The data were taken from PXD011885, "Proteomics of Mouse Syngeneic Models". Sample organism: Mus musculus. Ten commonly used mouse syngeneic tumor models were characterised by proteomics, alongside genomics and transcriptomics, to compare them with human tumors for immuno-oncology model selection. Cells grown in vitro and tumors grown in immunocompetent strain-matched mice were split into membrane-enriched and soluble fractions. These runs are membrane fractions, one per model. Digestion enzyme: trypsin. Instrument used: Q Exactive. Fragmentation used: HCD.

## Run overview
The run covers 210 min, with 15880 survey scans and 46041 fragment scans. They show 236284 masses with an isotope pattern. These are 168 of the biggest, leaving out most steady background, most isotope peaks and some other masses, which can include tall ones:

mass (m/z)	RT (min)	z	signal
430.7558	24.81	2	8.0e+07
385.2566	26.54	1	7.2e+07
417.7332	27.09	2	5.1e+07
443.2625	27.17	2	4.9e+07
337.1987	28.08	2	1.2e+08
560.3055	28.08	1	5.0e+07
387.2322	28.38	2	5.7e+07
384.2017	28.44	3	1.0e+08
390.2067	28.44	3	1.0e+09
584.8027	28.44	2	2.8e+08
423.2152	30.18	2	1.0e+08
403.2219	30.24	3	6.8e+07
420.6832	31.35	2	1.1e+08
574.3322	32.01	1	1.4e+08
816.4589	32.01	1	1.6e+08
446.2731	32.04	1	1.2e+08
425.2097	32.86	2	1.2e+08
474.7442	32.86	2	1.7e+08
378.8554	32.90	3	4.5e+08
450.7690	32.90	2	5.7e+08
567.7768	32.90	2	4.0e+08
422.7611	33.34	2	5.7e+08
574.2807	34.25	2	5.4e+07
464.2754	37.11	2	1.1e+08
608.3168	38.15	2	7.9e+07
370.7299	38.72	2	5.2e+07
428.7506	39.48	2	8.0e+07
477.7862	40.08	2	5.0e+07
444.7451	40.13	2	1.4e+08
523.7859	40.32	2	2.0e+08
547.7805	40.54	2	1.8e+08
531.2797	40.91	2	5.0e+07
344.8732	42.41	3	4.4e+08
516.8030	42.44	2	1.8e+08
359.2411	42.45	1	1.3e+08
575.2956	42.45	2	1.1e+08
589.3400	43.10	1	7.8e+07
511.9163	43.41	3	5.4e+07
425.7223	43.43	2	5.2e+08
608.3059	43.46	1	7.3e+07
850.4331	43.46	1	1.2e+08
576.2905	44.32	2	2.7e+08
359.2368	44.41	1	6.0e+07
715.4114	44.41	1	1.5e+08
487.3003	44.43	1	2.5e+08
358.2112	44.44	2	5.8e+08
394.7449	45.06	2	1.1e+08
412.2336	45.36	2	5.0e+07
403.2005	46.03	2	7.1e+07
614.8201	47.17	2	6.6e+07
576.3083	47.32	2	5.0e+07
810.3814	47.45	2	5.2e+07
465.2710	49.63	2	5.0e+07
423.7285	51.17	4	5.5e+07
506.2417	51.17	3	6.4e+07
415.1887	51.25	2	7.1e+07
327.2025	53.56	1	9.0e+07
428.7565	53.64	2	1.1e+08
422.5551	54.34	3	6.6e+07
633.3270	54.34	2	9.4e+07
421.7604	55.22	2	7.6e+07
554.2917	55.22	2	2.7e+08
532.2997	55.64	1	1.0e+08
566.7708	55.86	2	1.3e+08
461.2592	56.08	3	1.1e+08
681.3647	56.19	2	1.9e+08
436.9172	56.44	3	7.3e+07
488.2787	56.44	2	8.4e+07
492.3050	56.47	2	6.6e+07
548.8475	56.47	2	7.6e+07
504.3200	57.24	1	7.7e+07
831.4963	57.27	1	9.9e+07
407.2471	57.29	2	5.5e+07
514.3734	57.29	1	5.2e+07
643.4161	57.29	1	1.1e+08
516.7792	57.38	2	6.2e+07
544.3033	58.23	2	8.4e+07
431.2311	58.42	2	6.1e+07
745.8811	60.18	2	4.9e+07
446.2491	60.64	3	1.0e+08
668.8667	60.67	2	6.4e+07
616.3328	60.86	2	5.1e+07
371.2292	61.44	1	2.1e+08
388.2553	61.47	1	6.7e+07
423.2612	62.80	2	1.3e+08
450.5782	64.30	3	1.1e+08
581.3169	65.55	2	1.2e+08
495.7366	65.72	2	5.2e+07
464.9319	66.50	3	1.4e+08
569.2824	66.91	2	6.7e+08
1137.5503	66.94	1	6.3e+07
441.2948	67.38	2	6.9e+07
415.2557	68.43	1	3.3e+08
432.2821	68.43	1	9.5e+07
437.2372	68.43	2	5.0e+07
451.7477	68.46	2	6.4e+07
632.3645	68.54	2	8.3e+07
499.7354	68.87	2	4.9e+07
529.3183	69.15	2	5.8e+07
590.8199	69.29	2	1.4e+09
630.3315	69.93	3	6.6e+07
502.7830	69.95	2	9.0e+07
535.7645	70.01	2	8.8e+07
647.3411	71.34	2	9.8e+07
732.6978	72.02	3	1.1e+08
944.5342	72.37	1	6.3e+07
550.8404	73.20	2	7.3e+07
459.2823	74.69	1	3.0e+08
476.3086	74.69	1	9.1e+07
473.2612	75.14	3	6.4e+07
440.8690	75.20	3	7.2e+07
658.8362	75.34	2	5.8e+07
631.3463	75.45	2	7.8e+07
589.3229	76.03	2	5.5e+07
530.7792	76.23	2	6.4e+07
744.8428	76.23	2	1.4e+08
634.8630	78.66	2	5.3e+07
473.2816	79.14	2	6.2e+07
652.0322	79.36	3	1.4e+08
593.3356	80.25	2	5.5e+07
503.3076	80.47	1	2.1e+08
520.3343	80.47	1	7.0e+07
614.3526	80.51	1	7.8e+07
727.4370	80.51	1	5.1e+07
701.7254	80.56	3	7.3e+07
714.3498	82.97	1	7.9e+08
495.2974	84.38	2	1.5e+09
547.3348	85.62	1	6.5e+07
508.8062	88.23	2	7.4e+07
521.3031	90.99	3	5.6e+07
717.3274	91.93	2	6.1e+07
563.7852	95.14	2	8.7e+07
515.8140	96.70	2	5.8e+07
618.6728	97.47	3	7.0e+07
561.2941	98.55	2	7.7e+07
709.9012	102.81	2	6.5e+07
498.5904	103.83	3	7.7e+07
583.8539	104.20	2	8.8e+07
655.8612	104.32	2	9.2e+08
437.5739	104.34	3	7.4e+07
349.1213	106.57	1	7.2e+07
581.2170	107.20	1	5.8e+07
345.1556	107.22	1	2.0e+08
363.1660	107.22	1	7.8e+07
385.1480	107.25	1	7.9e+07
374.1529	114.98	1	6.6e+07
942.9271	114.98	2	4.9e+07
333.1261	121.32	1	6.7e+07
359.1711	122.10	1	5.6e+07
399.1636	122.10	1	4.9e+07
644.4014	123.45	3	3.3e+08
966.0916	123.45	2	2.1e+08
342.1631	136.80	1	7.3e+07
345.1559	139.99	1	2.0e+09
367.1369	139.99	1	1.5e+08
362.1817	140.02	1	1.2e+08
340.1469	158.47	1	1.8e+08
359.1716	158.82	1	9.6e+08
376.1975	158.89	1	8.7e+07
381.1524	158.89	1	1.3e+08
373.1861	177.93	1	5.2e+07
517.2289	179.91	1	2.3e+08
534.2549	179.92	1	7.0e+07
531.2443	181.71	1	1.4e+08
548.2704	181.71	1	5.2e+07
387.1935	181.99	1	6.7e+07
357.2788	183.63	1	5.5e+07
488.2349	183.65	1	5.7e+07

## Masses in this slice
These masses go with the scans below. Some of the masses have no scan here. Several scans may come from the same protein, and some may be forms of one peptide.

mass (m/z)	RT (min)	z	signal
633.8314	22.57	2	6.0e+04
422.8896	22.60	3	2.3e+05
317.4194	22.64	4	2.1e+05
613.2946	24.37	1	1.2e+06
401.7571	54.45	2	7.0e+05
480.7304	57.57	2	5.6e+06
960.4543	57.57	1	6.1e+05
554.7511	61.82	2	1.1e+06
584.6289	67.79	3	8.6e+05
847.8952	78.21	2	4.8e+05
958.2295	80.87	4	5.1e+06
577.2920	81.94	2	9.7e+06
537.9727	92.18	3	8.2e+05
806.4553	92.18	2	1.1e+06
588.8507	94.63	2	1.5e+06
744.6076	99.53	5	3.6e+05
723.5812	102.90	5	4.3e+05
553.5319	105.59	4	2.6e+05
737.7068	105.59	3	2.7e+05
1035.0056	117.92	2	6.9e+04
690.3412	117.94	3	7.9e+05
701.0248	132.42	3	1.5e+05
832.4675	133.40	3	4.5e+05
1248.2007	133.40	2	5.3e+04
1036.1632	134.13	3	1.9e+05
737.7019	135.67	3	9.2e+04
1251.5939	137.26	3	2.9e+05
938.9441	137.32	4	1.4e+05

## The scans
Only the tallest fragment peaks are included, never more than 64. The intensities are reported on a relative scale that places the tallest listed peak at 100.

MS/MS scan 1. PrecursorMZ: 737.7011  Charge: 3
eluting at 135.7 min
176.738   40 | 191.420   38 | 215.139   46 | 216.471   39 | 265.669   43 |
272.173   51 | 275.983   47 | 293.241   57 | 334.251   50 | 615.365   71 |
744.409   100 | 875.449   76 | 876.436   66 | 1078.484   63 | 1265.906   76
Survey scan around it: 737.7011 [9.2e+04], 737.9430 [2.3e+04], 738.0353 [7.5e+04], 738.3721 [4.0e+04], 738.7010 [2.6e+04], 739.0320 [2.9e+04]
Assignments:
272.173	y2
615.365	y5
744.409	y6
875.449	y7
Peptide matches:
* KNPNFDVC(cam)TLFMEVMLPR - 60%
Source protein: Dysferlin (Dysf, Q9ESD7), if the peptide is right

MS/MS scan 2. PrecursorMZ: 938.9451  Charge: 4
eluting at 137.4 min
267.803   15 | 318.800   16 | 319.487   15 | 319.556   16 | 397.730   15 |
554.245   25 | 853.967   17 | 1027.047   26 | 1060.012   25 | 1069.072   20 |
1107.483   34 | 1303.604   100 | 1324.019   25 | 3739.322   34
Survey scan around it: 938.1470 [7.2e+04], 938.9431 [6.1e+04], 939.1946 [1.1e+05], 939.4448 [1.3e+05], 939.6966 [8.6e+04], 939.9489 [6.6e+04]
Assignments:
554.245	y9^2+
1107.483	y9
1303.604	y11
Peptide matches:
* NSNENLLPGYLKPETMVMMWTPVPNTEMSWDK - 60%
Source protein: Serine beta-lactamase-like protein LACTB, mitochondrial (Lactb, Q9EP89), if the peptide is right

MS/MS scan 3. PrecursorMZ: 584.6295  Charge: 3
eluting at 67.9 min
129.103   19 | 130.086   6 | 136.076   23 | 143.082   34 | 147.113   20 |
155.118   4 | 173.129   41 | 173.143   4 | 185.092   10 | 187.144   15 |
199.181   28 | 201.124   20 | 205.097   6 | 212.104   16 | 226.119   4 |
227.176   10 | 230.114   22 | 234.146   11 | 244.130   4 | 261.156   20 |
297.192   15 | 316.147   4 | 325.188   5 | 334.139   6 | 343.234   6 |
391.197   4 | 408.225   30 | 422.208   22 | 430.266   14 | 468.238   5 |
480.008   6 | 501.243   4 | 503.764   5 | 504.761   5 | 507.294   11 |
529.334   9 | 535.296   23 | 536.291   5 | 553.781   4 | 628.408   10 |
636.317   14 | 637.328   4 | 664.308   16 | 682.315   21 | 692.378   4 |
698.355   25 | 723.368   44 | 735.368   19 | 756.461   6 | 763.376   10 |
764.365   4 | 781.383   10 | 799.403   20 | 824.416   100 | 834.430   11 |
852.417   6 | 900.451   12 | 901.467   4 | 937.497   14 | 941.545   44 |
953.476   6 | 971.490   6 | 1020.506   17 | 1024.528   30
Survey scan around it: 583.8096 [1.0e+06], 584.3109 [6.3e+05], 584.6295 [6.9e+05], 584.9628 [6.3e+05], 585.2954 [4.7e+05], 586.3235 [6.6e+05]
Assignments:
129.103	y1-18
130.086	y1-17
136.076	immonium Y
147.113	y1
187.144	a2
234.146	y2
391.197	b7^2+
422.208	y4
468.238	b9-18^2+
535.296	y5
664.308	b6-18
682.315	b6
698.355	y6
763.376	b7-18
764.365	b7-17
781.383	b7
799.403	y7
852.417	b8
900.451	y8
953.476	b9
971.490	y9
Peptide matches:
* LTHNDTVATTYLGMSK - 99%
Source protein: Dysferlin (Dysf, Q9ESD7)

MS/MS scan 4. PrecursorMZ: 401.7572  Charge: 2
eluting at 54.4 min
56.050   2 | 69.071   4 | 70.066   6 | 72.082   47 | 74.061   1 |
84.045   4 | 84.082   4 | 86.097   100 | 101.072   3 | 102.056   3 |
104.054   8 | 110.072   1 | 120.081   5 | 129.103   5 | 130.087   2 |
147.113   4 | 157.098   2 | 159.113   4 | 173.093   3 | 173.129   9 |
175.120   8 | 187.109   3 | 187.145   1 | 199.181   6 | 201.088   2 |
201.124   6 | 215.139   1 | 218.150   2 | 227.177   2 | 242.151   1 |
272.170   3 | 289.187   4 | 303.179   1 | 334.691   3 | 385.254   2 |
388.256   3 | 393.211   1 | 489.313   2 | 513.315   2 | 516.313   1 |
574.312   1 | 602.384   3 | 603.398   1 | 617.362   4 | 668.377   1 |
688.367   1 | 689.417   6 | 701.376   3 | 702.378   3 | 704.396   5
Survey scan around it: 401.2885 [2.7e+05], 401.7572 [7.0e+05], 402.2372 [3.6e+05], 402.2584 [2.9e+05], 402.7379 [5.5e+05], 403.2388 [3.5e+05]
Assignments:
72.082	immonium V
74.061	immonium T
84.082	immonium K-17
86.097	immonium L/I
129.103	y1-18
130.087	y1-17
147.113	y1
173.129	a2
187.145	int. LT-28
201.124	b2
215.139	int. LT
218.150	y2
242.151	int. VAA
289.187	y3
388.256	y4
602.384	y6
689.417	y7
Peptide matches:
* ISLTVAAK - 99%
Source protein: Reticulophagy regulator 1 (Retreg1, Q8VE91)

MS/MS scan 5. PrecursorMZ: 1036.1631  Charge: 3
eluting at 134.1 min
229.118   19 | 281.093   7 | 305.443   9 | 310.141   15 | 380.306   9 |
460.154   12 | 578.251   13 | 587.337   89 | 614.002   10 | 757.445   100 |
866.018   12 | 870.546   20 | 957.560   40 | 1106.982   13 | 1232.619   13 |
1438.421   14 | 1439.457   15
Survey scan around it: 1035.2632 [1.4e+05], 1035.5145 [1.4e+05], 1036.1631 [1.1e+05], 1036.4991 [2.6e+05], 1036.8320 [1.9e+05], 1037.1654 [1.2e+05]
Assignments:
229.118	b2
578.251	b5
587.337	y5
757.445	y7
957.560	y9
Peptide matches:
* DLSDFPSLENGTGTNDEDELSLGLPTELK - 60%
Source protein: Reticulophagy regulator 1 (Retreg1, Q8VE91), if the peptide is right

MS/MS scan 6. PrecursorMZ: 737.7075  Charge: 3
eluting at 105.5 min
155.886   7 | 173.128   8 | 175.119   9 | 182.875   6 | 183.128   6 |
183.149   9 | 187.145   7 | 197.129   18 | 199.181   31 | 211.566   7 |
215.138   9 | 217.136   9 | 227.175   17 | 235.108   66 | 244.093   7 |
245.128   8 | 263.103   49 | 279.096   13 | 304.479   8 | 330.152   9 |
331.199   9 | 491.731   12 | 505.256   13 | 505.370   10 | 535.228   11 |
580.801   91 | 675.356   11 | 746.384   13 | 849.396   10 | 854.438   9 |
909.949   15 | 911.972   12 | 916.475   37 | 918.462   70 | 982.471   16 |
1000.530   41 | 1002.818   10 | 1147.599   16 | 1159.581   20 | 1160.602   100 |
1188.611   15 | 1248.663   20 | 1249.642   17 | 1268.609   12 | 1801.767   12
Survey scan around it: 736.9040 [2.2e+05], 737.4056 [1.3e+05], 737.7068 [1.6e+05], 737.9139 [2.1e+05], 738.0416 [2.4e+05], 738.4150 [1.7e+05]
Assignments:
175.119	y1
235.108	a2
245.128	y2-17
263.103	b2
505.256	y4
535.228	int. PGENH
675.356	y6
746.384	y7
909.949	y17-17^2+
918.462	y17^2+
1188.611	y11
Peptide matches:
* DFIPGENHISNIQAAVWGSR - 90%
Source protein: Toll-like receptor 5 (Tlr5, Q9JLF7)

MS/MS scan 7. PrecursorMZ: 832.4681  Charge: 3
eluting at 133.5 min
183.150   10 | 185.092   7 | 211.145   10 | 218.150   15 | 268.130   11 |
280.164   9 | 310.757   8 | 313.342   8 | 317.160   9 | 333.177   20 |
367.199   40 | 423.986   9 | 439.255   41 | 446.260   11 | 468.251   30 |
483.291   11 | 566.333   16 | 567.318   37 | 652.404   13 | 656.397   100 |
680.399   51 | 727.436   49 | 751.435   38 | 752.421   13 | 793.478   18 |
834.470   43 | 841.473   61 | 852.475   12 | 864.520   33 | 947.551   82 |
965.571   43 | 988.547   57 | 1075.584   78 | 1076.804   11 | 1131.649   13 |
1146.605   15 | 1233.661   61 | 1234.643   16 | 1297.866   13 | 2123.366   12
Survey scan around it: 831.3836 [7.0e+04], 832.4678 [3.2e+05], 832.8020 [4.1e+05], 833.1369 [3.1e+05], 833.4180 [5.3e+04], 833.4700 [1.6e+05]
Assignments:
183.150	a2
185.092	int. PS
211.145	b2
218.150	y2
333.177	y3
439.255	int. PLLD
446.260	y4
567.318	int. PLQEV
652.404	a6
656.397	y6
680.399	b6
727.436	y7
793.478	b7
841.473	y8
864.520	b8
947.551	b9-18
965.571	b9
988.547	y9
1075.584	y10
1131.649	b11-18
1146.605	y11
1233.661	y12
Peptide matches:
* IPLQEVLATPSLSASFNAPLLDAK - 99%
Source protein: Dysferlin (Dysf, Q9ESD7)

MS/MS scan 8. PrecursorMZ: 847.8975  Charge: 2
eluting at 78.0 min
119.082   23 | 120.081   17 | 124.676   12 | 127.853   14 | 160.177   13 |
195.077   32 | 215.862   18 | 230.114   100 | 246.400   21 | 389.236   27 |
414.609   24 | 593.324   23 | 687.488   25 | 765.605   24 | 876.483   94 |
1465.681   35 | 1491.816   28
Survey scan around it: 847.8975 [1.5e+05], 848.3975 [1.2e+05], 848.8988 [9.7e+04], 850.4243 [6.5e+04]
Assignments:
120.081	immonium F
230.114	b2
593.324	y5
876.483	y8
1465.681	y13
Peptide matches:
* TQEETDDPSVIGEFK - 60%
Source protein: Dysferlin (Dysf, Q9ESD7), if the peptide is right

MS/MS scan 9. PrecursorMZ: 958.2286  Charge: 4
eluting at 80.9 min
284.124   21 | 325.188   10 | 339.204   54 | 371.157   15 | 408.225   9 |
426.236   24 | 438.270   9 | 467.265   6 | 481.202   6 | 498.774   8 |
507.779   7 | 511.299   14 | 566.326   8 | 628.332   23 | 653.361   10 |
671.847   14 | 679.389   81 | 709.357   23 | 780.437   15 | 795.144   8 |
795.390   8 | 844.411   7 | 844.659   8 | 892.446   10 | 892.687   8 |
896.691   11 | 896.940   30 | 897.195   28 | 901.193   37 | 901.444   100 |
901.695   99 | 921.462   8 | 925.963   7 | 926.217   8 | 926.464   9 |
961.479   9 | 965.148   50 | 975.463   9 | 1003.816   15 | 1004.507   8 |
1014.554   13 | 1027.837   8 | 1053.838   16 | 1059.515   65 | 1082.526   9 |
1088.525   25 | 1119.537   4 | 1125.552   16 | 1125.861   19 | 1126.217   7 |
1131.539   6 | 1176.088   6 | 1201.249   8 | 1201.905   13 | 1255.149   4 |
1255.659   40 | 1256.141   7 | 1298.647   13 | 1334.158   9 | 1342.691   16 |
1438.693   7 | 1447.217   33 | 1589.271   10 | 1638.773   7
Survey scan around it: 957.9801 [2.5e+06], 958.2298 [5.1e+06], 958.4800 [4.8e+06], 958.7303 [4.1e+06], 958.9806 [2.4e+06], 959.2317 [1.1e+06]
Assignments:
284.124	int. PAD
325.188	b4
339.204	int. PIQ
371.157	int. SPAD
426.236	int. PIQS
438.270	b5
498.774	y10-18^2+
507.779	y10^2+
511.299	y5
566.326	b6
628.332	y13^2+
653.361	b7
671.847	y14^2+
679.389	y7
780.437	y8
892.446	y18^2+
901.193	y36^4+
901.444	y36^4+ 13C
901.695	y36^4+ 13C2
925.963	y37^4+
926.217	y37^4+ 13C
926.464	y37^4+ 13C2
965.148	y29^3+
1004.507	y20^2+
1014.554	y10
1059.515	y32^3+
1088.525	y33^3+
1125.552	y22^2+
1176.088	y23^2+
1201.249	y36^3+
1255.659	y13
1298.647	y26^2+
1334.158	y27^2+
1342.691	y14
1438.693	y29-17^2+
1447.217	y29^2+
Peptide matches:
* GAVPIQSPADPEASGTTELSHEQALSPGSPHTPAPPAAR with an M+1 precursor - 99%
Source protein: Serine beta-lactamase-like protein LACTB, mitochondrial (Lactb, Q9EP89)

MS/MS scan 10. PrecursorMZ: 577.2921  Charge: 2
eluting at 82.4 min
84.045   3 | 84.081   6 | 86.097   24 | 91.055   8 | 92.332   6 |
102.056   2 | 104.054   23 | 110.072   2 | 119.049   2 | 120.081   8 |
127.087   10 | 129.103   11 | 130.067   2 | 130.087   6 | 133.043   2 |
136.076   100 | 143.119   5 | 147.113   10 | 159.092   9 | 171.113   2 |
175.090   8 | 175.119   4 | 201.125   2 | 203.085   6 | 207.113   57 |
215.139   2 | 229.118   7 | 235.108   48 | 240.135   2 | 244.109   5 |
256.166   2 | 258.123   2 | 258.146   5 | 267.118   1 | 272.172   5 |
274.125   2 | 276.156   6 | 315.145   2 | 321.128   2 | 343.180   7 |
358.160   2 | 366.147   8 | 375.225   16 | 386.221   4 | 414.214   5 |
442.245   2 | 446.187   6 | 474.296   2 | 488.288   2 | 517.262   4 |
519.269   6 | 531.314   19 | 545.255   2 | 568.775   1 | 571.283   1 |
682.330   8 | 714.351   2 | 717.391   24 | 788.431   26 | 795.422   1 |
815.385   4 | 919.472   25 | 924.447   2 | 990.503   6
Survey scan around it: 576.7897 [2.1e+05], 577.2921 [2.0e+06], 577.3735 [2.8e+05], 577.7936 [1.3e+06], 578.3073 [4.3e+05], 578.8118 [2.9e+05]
Assignments:
84.045	immonium E-18
84.081	immonium K-17
102.056	immonium E
104.054	immonium M
129.103	y1-18
130.087	y1-17
136.076	immonium Y
147.113	y1
159.092	immonium W
175.090	int. AM-28
201.125	int. VE-28
203.085	int. AM
207.113	a2
229.118	int. VE
235.108	b2
244.109	int. WG
256.166	int. GVV
258.123	int. AW
258.146	y2-18
274.125	int. AMA
276.156	y2
315.145	int. AWG
366.147	b3
375.225	y3
414.214	int. AWGV
442.245	int. WGVV
446.187	int. MAWG
474.296	y4
531.314	y5
568.775	parent-17^2+
717.391	y6
788.431	y7
919.472	y8
990.503	y9
Peptide matches:
* YAMAWGVVEK - 99%
Source protein: Serine beta-lactamase-like protein LACTB, mitochondrial (Lactb, Q9EP89)

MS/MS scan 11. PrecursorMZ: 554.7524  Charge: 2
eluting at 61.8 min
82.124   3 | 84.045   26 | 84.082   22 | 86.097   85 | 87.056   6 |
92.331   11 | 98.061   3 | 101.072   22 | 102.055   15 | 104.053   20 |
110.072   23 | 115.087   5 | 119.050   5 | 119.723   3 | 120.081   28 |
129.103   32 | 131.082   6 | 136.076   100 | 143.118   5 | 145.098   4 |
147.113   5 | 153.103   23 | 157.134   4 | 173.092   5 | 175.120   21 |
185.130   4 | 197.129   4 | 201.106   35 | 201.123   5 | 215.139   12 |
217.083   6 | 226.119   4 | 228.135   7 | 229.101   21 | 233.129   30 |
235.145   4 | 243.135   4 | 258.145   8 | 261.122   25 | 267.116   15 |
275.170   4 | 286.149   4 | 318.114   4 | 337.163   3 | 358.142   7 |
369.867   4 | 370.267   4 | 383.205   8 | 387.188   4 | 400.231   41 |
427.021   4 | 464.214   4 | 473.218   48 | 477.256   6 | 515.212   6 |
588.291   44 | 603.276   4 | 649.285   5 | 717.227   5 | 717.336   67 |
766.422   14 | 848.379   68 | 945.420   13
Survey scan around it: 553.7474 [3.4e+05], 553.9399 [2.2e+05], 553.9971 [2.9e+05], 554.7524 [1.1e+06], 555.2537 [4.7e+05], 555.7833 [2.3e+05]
Assignments:
84.045	immonium E-18
102.055	immonium E
104.053	immonium M
136.076	immonium Y
175.120	y1
201.106	int. PM-28
226.119	int. PGA
229.101	int. PM
233.129	a2
261.122	b2
286.149	y3-17
318.114	int. MEG
358.142	int. PME
383.205	y4-17
400.231	y4
464.214	y9-18^2+
473.218	y9^2+
588.291	y6
717.336	y7
848.379	y8
945.420	y9
Peptide matches:
* YPMEGMPGAR - 99%
Source protein: Dysferlin (Dysf, Q9ESD7)

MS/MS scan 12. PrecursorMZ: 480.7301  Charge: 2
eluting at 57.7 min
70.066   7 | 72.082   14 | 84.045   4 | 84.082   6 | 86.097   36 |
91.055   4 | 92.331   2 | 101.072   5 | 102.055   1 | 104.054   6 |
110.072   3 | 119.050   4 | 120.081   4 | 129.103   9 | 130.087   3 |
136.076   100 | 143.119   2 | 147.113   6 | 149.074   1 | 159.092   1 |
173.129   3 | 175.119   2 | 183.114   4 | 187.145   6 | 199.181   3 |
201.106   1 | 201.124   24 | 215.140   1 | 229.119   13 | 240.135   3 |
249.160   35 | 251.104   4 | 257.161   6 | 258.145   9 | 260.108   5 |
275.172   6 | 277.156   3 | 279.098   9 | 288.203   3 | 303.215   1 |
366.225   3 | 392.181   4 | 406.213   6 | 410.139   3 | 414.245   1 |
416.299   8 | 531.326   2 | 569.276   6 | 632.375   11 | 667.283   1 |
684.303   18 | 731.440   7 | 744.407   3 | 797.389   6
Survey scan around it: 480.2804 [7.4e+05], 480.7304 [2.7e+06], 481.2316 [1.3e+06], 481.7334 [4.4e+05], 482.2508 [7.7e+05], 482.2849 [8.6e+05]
Assignments:
84.045	immonium Q-17
84.082	immonium K-17
86.097	immonium L/I
101.072	immonium Q
104.054	immonium M
129.103	y1-18
130.087	y1-17
136.076	immonium Y
147.113	y1
201.124	int. LD-28
229.119	int. LD
249.160	a2
251.104	int. DY-28
257.161	y2-18
258.145	y2-17
260.108	int. MQ
275.172	y2
277.156	b2
279.098	int. DY
392.181	b3
406.213	y3
410.139	int. DYM
569.276	y4
667.283	y5-17
684.303	y5
797.389	y6
Peptide matches:
* YLDYMQK - 99%
Source protein: Serine beta-lactamase-like protein LACTB, mitochondrial (Lactb, Q9EP89)

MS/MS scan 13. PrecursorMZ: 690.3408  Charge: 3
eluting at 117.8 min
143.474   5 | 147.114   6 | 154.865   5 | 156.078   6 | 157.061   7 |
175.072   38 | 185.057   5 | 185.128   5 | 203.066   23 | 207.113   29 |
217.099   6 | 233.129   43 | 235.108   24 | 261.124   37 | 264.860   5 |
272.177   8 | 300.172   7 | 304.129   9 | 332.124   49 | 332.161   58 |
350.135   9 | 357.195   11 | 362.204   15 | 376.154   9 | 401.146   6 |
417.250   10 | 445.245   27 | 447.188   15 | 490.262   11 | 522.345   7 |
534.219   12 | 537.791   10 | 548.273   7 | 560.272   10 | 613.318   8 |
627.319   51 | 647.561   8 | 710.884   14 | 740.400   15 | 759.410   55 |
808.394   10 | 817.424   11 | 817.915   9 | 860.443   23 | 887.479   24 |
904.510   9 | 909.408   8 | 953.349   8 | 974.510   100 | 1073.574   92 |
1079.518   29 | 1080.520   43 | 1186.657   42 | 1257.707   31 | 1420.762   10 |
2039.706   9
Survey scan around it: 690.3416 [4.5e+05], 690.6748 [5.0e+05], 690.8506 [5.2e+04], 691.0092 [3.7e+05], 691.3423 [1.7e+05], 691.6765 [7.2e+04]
Assignments:
147.114	y1
175.072	a2
185.057	b2-18
185.128	int. AI
203.066	b2
207.113	int. SF-28
217.099	int. SF-18
233.129	int. PY-28
235.108	int. SF
261.124	int. PY
332.124	b3-18
332.161	int. PYA
350.135	b3
362.204	y3
376.154	int. DPY
445.245	int. PYAI
447.188	int. FSDP
490.262	y4
627.319	y5
710.884	y12^2+
740.400	y6
759.410	y13^2+
860.443	y15^2+
887.479	y7
974.510	y8
1073.574	y9
1186.657	y10
1257.707	y11
1420.762	y12
Peptide matches:
* DSFSDPYAIVSFLHQSQK - 99%
Source protein: Dysferlin (Dysf, Q9ESD7)

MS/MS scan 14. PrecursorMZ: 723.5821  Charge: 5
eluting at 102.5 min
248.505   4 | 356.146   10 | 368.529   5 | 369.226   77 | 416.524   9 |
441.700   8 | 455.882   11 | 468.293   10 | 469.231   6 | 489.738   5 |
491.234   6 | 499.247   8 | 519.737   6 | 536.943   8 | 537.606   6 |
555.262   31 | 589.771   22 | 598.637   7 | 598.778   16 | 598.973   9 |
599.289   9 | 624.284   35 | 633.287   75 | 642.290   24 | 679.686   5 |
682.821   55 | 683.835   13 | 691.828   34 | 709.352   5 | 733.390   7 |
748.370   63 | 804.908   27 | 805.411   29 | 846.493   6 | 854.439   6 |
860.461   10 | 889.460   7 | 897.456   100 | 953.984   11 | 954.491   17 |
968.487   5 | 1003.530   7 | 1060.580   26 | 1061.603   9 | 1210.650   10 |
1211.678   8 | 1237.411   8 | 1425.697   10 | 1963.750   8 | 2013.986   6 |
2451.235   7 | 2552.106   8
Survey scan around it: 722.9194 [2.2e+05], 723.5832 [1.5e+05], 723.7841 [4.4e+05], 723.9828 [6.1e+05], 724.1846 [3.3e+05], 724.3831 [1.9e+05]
Assignments:
356.146	int. PEE
369.226	y3
441.700	b9^2+
468.293	y4
469.231	int. LPEE
491.234	b10^2+
499.247	b16^3+
519.737	b11^2+
536.943	b17^3+
555.262	b12^2+
589.771	b13-18^2+
598.637	y16^3+
598.778	b13^2+
598.973	y16^3+ 13C
633.287	b14-18^2+
642.290	b14^2+
682.821	b15-18^2+
691.828	b15^2+
748.370	b16^2+
804.908	b17^2+
805.411	b17^2+ 13C
854.439	b18^2+
897.456	y16^2+
953.984	y17^2+
954.491	y17^2+ 13C
1003.530	y18^2+
1210.650	y11
Peptide matches:
* HYASHTGGAVGASSVLLVLPEELDSEAVNNKVPPR - 90%
Source protein: Serine beta-lactamase-like protein LACTB, mitochondrial (Lactb, Q9EP89)

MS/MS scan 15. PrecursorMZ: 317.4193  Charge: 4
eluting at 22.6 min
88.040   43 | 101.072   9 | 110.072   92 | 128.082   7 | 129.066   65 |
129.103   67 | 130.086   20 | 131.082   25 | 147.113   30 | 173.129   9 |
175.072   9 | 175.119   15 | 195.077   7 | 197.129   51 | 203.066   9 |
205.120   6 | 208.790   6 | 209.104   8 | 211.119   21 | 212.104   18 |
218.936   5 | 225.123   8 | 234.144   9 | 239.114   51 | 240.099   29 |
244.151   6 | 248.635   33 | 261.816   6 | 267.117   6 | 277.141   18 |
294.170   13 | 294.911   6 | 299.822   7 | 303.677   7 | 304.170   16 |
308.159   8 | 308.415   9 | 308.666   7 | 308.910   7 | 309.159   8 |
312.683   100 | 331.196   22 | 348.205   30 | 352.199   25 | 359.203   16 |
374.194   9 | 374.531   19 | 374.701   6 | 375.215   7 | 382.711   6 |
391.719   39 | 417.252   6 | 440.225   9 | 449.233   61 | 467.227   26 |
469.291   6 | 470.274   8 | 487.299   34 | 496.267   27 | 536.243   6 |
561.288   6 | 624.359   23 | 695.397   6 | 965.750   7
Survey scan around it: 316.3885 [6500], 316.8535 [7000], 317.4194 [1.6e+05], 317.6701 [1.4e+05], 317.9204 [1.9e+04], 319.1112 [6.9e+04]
Assignments:
88.040	immonium D
101.072	a1
110.072	immonium H
129.103	y1-18
130.086	y1-17
147.113	y1
175.072	int. DS-28
203.066	int. DS
208.790	y5^3+
209.104	int. AH
234.144	y2
239.114	b2-18
240.099	b2-17
244.151	y4^2+
294.170	int. HR
299.822	y8^3+
303.677	y5-18^2+
304.170	y5-17^2+
312.683	y5^2+
331.196	y3
348.205	y6^2+
352.199	b3-18
374.194	b10^3+
382.711	y7-18^2+
391.719	y7^2+
440.225	y8-18^2+
449.233	y8^2+
467.227	b4-18
469.291	y4-18
470.274	y4-17
487.299	y4
561.288	y10-17^2+
624.359	y5
695.397	y6
Peptide matches:
* QQLDSAHRPSK - 99%
Source protein: Reticulophagy regulator 1 (Retreg1, Q8VE91)

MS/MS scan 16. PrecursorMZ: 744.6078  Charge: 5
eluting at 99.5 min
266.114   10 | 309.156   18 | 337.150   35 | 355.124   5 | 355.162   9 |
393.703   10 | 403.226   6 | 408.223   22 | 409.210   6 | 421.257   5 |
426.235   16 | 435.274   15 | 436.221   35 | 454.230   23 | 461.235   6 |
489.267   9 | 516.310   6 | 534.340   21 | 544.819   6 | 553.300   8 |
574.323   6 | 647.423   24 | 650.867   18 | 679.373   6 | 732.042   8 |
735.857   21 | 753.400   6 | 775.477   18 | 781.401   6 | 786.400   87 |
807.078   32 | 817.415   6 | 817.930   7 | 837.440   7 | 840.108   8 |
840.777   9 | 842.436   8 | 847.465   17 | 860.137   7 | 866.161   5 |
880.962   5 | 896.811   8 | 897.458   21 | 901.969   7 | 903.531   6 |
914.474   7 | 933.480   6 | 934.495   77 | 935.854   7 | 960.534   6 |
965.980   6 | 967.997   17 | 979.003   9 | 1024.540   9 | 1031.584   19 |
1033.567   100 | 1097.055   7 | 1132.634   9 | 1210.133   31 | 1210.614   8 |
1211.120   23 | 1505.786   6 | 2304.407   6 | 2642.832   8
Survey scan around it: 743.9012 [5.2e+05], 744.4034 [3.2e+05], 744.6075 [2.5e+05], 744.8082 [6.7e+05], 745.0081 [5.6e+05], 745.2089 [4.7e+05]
Assignments:
393.703	y7^2+
421.257	int. ALHV
426.235	int. SPLQ
435.274	b4
454.230	int. LQPD
461.235	y4
516.310	b9^2+
534.340	b5
544.819	b10^2+
574.323	y5
647.423	b6
775.477	b7
786.400	y7
807.078	y21^3+
840.108	y22^3+
896.811	y24^3+
903.531	b8
914.474	y8
935.854	b25^3+
979.003	y17^2+
1031.584	b9
1097.055	y19^2+
1210.133	y21^2+
Peptide matches:
* LALHVLQQQGLVPEHVESRPLYSPLQPDIEQGK - 90%
Source protein: Dysferlin (Dysf, Q9ESD7)

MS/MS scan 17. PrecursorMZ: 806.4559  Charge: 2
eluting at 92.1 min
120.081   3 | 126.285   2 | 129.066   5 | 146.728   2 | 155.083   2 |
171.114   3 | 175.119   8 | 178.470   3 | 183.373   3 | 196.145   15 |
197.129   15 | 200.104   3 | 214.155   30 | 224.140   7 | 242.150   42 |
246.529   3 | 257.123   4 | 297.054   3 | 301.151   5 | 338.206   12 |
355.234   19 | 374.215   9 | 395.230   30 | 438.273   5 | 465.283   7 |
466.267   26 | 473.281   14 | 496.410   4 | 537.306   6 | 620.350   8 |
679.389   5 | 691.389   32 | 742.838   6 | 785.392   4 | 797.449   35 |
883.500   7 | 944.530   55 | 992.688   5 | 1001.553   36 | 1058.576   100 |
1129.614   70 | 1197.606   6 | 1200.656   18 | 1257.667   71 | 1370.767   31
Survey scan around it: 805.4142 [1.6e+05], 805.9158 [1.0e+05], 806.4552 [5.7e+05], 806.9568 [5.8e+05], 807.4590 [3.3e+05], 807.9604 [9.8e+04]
Assignments:
120.081	immonium F
129.066	int. GA
155.083	int. GP
171.114	int. LG
175.119	y1
200.104	int. QA
214.155	a2
224.140	b2-18
242.150	b2
257.123	int. GAAG
338.206	b3-17
355.234	b3
374.215	y3
395.230	b4-17
465.283	b5-18
466.267	b5-17
473.281	y4
537.306	b6-17
620.350	y5
691.389	y6
797.449	parent-18^2+
944.530	y9
1001.553	y10
1058.576	y11
1129.614	y12
1200.656	y13
1257.667	y14
1370.767	y15
Peptide matches:
* QLLGAAGGPGVAFVQAR - 99%
Source protein: Ceroid-lipofuscinosis, neuronal 6 (Cln6, Q3U466)

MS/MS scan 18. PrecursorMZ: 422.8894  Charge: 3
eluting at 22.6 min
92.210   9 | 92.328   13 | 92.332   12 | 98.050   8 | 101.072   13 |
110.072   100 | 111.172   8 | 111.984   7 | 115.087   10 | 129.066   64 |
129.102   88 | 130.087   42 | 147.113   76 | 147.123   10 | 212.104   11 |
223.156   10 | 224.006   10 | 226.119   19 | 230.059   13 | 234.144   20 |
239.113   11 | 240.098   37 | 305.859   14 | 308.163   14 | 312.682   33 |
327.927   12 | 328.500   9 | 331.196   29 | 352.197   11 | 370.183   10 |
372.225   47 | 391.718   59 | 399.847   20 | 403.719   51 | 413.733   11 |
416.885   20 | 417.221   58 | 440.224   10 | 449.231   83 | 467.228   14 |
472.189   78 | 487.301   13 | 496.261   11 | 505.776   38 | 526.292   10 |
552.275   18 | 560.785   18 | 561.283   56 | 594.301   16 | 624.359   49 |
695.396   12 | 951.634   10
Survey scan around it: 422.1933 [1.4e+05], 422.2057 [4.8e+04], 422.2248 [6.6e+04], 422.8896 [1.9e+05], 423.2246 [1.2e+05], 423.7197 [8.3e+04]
The same neutral mass as scan 15, at another charge and at about the same time. Shared peaks include that scan's y2, y3, y4, y5, y5^2+, y6, y7^2+ and y8^2+.
Assignments:
101.072	a1
110.072	immonium H
129.102	y1-18
130.087	y1-17
147.113	y1
234.144	y2
239.113	b2-18
240.098	b2-17
312.682	y5^2+
331.196	y3
352.197	b3-18
391.718	y7^2+
416.885	parent-18^3+
417.221	parent-17^3+
440.224	y8-18^2+
449.231	y8^2+
467.228	b4-18
487.301	y4
505.776	y9^2+
552.275	b10-17^2+
560.785	b10^2+
561.283	y10-17^2+
624.359	y5
695.396	y6
Peptide matches:
* QQLDSAHRPSK - 90%
Source protein: Reticulophagy regulator 1 (Retreg1, Q8VE91)

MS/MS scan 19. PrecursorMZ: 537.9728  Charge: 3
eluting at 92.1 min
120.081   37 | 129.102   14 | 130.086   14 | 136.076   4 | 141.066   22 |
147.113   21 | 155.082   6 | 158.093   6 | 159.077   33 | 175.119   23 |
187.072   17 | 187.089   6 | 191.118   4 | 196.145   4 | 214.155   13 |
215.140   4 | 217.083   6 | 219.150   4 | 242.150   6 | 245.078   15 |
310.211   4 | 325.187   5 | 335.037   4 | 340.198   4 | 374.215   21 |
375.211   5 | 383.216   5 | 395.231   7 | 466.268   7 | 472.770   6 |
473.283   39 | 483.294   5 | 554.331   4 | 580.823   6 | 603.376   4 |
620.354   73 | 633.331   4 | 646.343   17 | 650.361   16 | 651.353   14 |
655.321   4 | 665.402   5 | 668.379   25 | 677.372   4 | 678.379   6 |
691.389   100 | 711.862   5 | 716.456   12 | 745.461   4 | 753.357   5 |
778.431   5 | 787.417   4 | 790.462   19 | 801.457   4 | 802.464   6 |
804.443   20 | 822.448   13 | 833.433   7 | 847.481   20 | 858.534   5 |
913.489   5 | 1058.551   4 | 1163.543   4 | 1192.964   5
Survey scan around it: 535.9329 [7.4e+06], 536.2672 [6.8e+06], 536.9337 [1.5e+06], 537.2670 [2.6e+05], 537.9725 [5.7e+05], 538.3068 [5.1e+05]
Same neutral mass as scan 17, in a different charge state and at about the same time. The peaks in common include scan 17's b2, y1, y3, y4, y5 and y6.
Assignments:
120.081	immonium F
155.082	int. GP
158.093	y1-17
175.119	y1
214.155	a2
242.150	b2
325.187	int. PGVA
374.215	y3
395.231	b4-17
466.268	b5-17
472.770	y9^2+
473.283	y4
483.294	b5
554.331	b6
620.354	y5
650.361	b8-18
651.353	b8-17
668.379	b8
677.372	y15-17^2+
691.389	y6
790.462	y7
804.443	b10-18
822.448	b10
847.481	y8
Peptide matches:
* QLLGAAGGPGVAFVQAR - 99%
Source protein: Ceroid-lipofuscinosis, neuronal 6 (Cln6, Q3U466)

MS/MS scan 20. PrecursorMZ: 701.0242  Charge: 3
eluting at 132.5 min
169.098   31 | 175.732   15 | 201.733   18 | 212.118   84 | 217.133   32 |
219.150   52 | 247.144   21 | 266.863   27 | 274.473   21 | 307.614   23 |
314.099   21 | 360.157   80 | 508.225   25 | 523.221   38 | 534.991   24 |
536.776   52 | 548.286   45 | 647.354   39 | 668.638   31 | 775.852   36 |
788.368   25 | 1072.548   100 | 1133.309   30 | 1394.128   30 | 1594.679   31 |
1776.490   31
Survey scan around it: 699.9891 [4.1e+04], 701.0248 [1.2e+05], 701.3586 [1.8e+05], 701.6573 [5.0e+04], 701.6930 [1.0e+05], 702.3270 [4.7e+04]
Assignments:
219.150	a2
247.144	b2
360.157	int. PFD
523.221	int. PFDY
536.776	y10^2+
548.286	y5
647.354	y6
1072.548	y10
Peptide matches:
* FVFPFDYLPAEQVC(cam)AVAK - 60%
Source protein: Dysferlin (Dysf, Q9ESD7), if the peptide is right

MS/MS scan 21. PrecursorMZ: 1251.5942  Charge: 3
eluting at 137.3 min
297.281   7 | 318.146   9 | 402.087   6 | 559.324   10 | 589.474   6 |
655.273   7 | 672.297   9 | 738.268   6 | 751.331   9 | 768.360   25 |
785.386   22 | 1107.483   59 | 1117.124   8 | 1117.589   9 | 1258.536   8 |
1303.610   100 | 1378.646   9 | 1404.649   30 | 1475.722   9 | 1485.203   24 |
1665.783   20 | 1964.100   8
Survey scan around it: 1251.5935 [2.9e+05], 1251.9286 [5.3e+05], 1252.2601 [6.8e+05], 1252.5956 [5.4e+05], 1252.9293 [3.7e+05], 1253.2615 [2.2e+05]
Assignments:
318.146	int. PGY
559.324	int. PGYLK
655.273	b6-17
672.297	b6
768.360	b7-17
785.386	b7
1107.483	y9
1303.610	y11
1404.649	y12
Peptide matches:
* NSNENLLPGYLKPETMVMMWTPVPNTEMSWDK - 60%
Source protein: Serine beta-lactamase-like protein LACTB, mitochondrial (Lactb, Q9EP89), if the peptide is right

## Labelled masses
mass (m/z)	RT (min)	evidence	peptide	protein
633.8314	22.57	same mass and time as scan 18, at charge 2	QQLDSAHRPSK	Retreg1
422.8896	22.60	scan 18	QQLDSAHRPSK	Retreg1
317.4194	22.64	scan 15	QQLDSAHRPSK	Retreg1
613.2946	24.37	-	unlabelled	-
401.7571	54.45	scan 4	ISLTVAAK	Retreg1
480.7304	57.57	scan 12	YLDYMQK	Lactb
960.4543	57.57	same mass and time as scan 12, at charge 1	YLDYMQK	Lactb
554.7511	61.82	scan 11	YPMEGMPGAR	Dysf
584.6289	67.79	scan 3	LTHNDTVATTYLGMSK	Dysf
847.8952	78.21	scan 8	TQEETDDPSVIGEFK (uncertain)	Dysf, if the peptide is right
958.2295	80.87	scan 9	GAVPIQSPADPEASGTTELSHEQALSPGSPHTPAPPAAR with an M+1 precursor	Lactb
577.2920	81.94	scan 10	YAMAWGVVEK	Lactb
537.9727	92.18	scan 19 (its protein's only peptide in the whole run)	QLLGAAGGPGVAFVQAR	Cln6 (rests on one peptide)
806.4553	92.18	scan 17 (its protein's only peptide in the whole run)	QLLGAAGGPGVAFVQAR	Cln6 (rests on one peptide)
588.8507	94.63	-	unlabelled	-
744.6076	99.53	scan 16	LALHVLQQQGLVPEHVESRPLYSPLQPDIEQGK	Dysf
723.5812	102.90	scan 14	HYASHTGGAVGASSVLLVLPEELDSEAVNNKVPPR	Lactb
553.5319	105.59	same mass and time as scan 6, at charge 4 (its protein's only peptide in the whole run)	DFIPGENHISNIQAAVWGSR	Tlr5 (rests on one peptide)
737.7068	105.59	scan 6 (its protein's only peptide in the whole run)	DFIPGENHISNIQAAVWGSR	Tlr5 (rests on one peptide)
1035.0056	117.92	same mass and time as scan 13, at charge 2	DSFSDPYAIVSFLHQSQK	Dysf
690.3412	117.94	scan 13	DSFSDPYAIVSFLHQSQK	Dysf
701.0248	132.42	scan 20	FVFPFDYLPAEQVC(cam)AVAK (uncertain)	Dysf, if the peptide is right
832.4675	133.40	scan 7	IPLQEVLATPSLSASFNAPLLDAK	Dysf
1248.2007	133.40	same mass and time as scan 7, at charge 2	IPLQEVLATPSLSASFNAPLLDAK	Dysf
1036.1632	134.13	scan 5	DLSDFPSLENGTGTNDEDELSLGLPTELK (uncertain)	Retreg1, if the peptide is right
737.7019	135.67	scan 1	KNPNFDVC(cam)TLFMEVMLPR (uncertain)	Dysf, if the peptide is right
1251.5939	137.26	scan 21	NSNENLLPGYLKPETMVMMWTPVPNTEMSWDK (uncertain)	Lactb, if the peptide is right
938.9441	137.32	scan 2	NSNENLLPGYLKPETMVMMWTPVPNTEMSWDK (uncertain)	Lactb, if the peptide is right

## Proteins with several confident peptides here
- Scans 3, 7, 11, 13 and 16: 5 peptides of Dysferlin (Dysf, Q9ESD7). These scans cover residues 86-109, 471-486, 848-857, 1180-1197 and 1760-1792 of its 2090 residues. Scans 1, 8 and 20 may belong here too.
- Scans 4, 15 and 18: 2 peptides of Reticulophagy regulator 1 (Retreg1, Q8VE91). These scans cover residues 275-282 and 361-371 of its 480 residues. Scan 5 may belong here too.
- Scans 9, 10, 12 and 14: 4 peptides of Serine beta-lactamase-like protein LACTB, mitochondrial (Lactb, Q9EP89). These scans cover residues 62-100, 347-353, 464-473 and 485-519 of its 551 residues. Scans 2 and 21 may belong here too.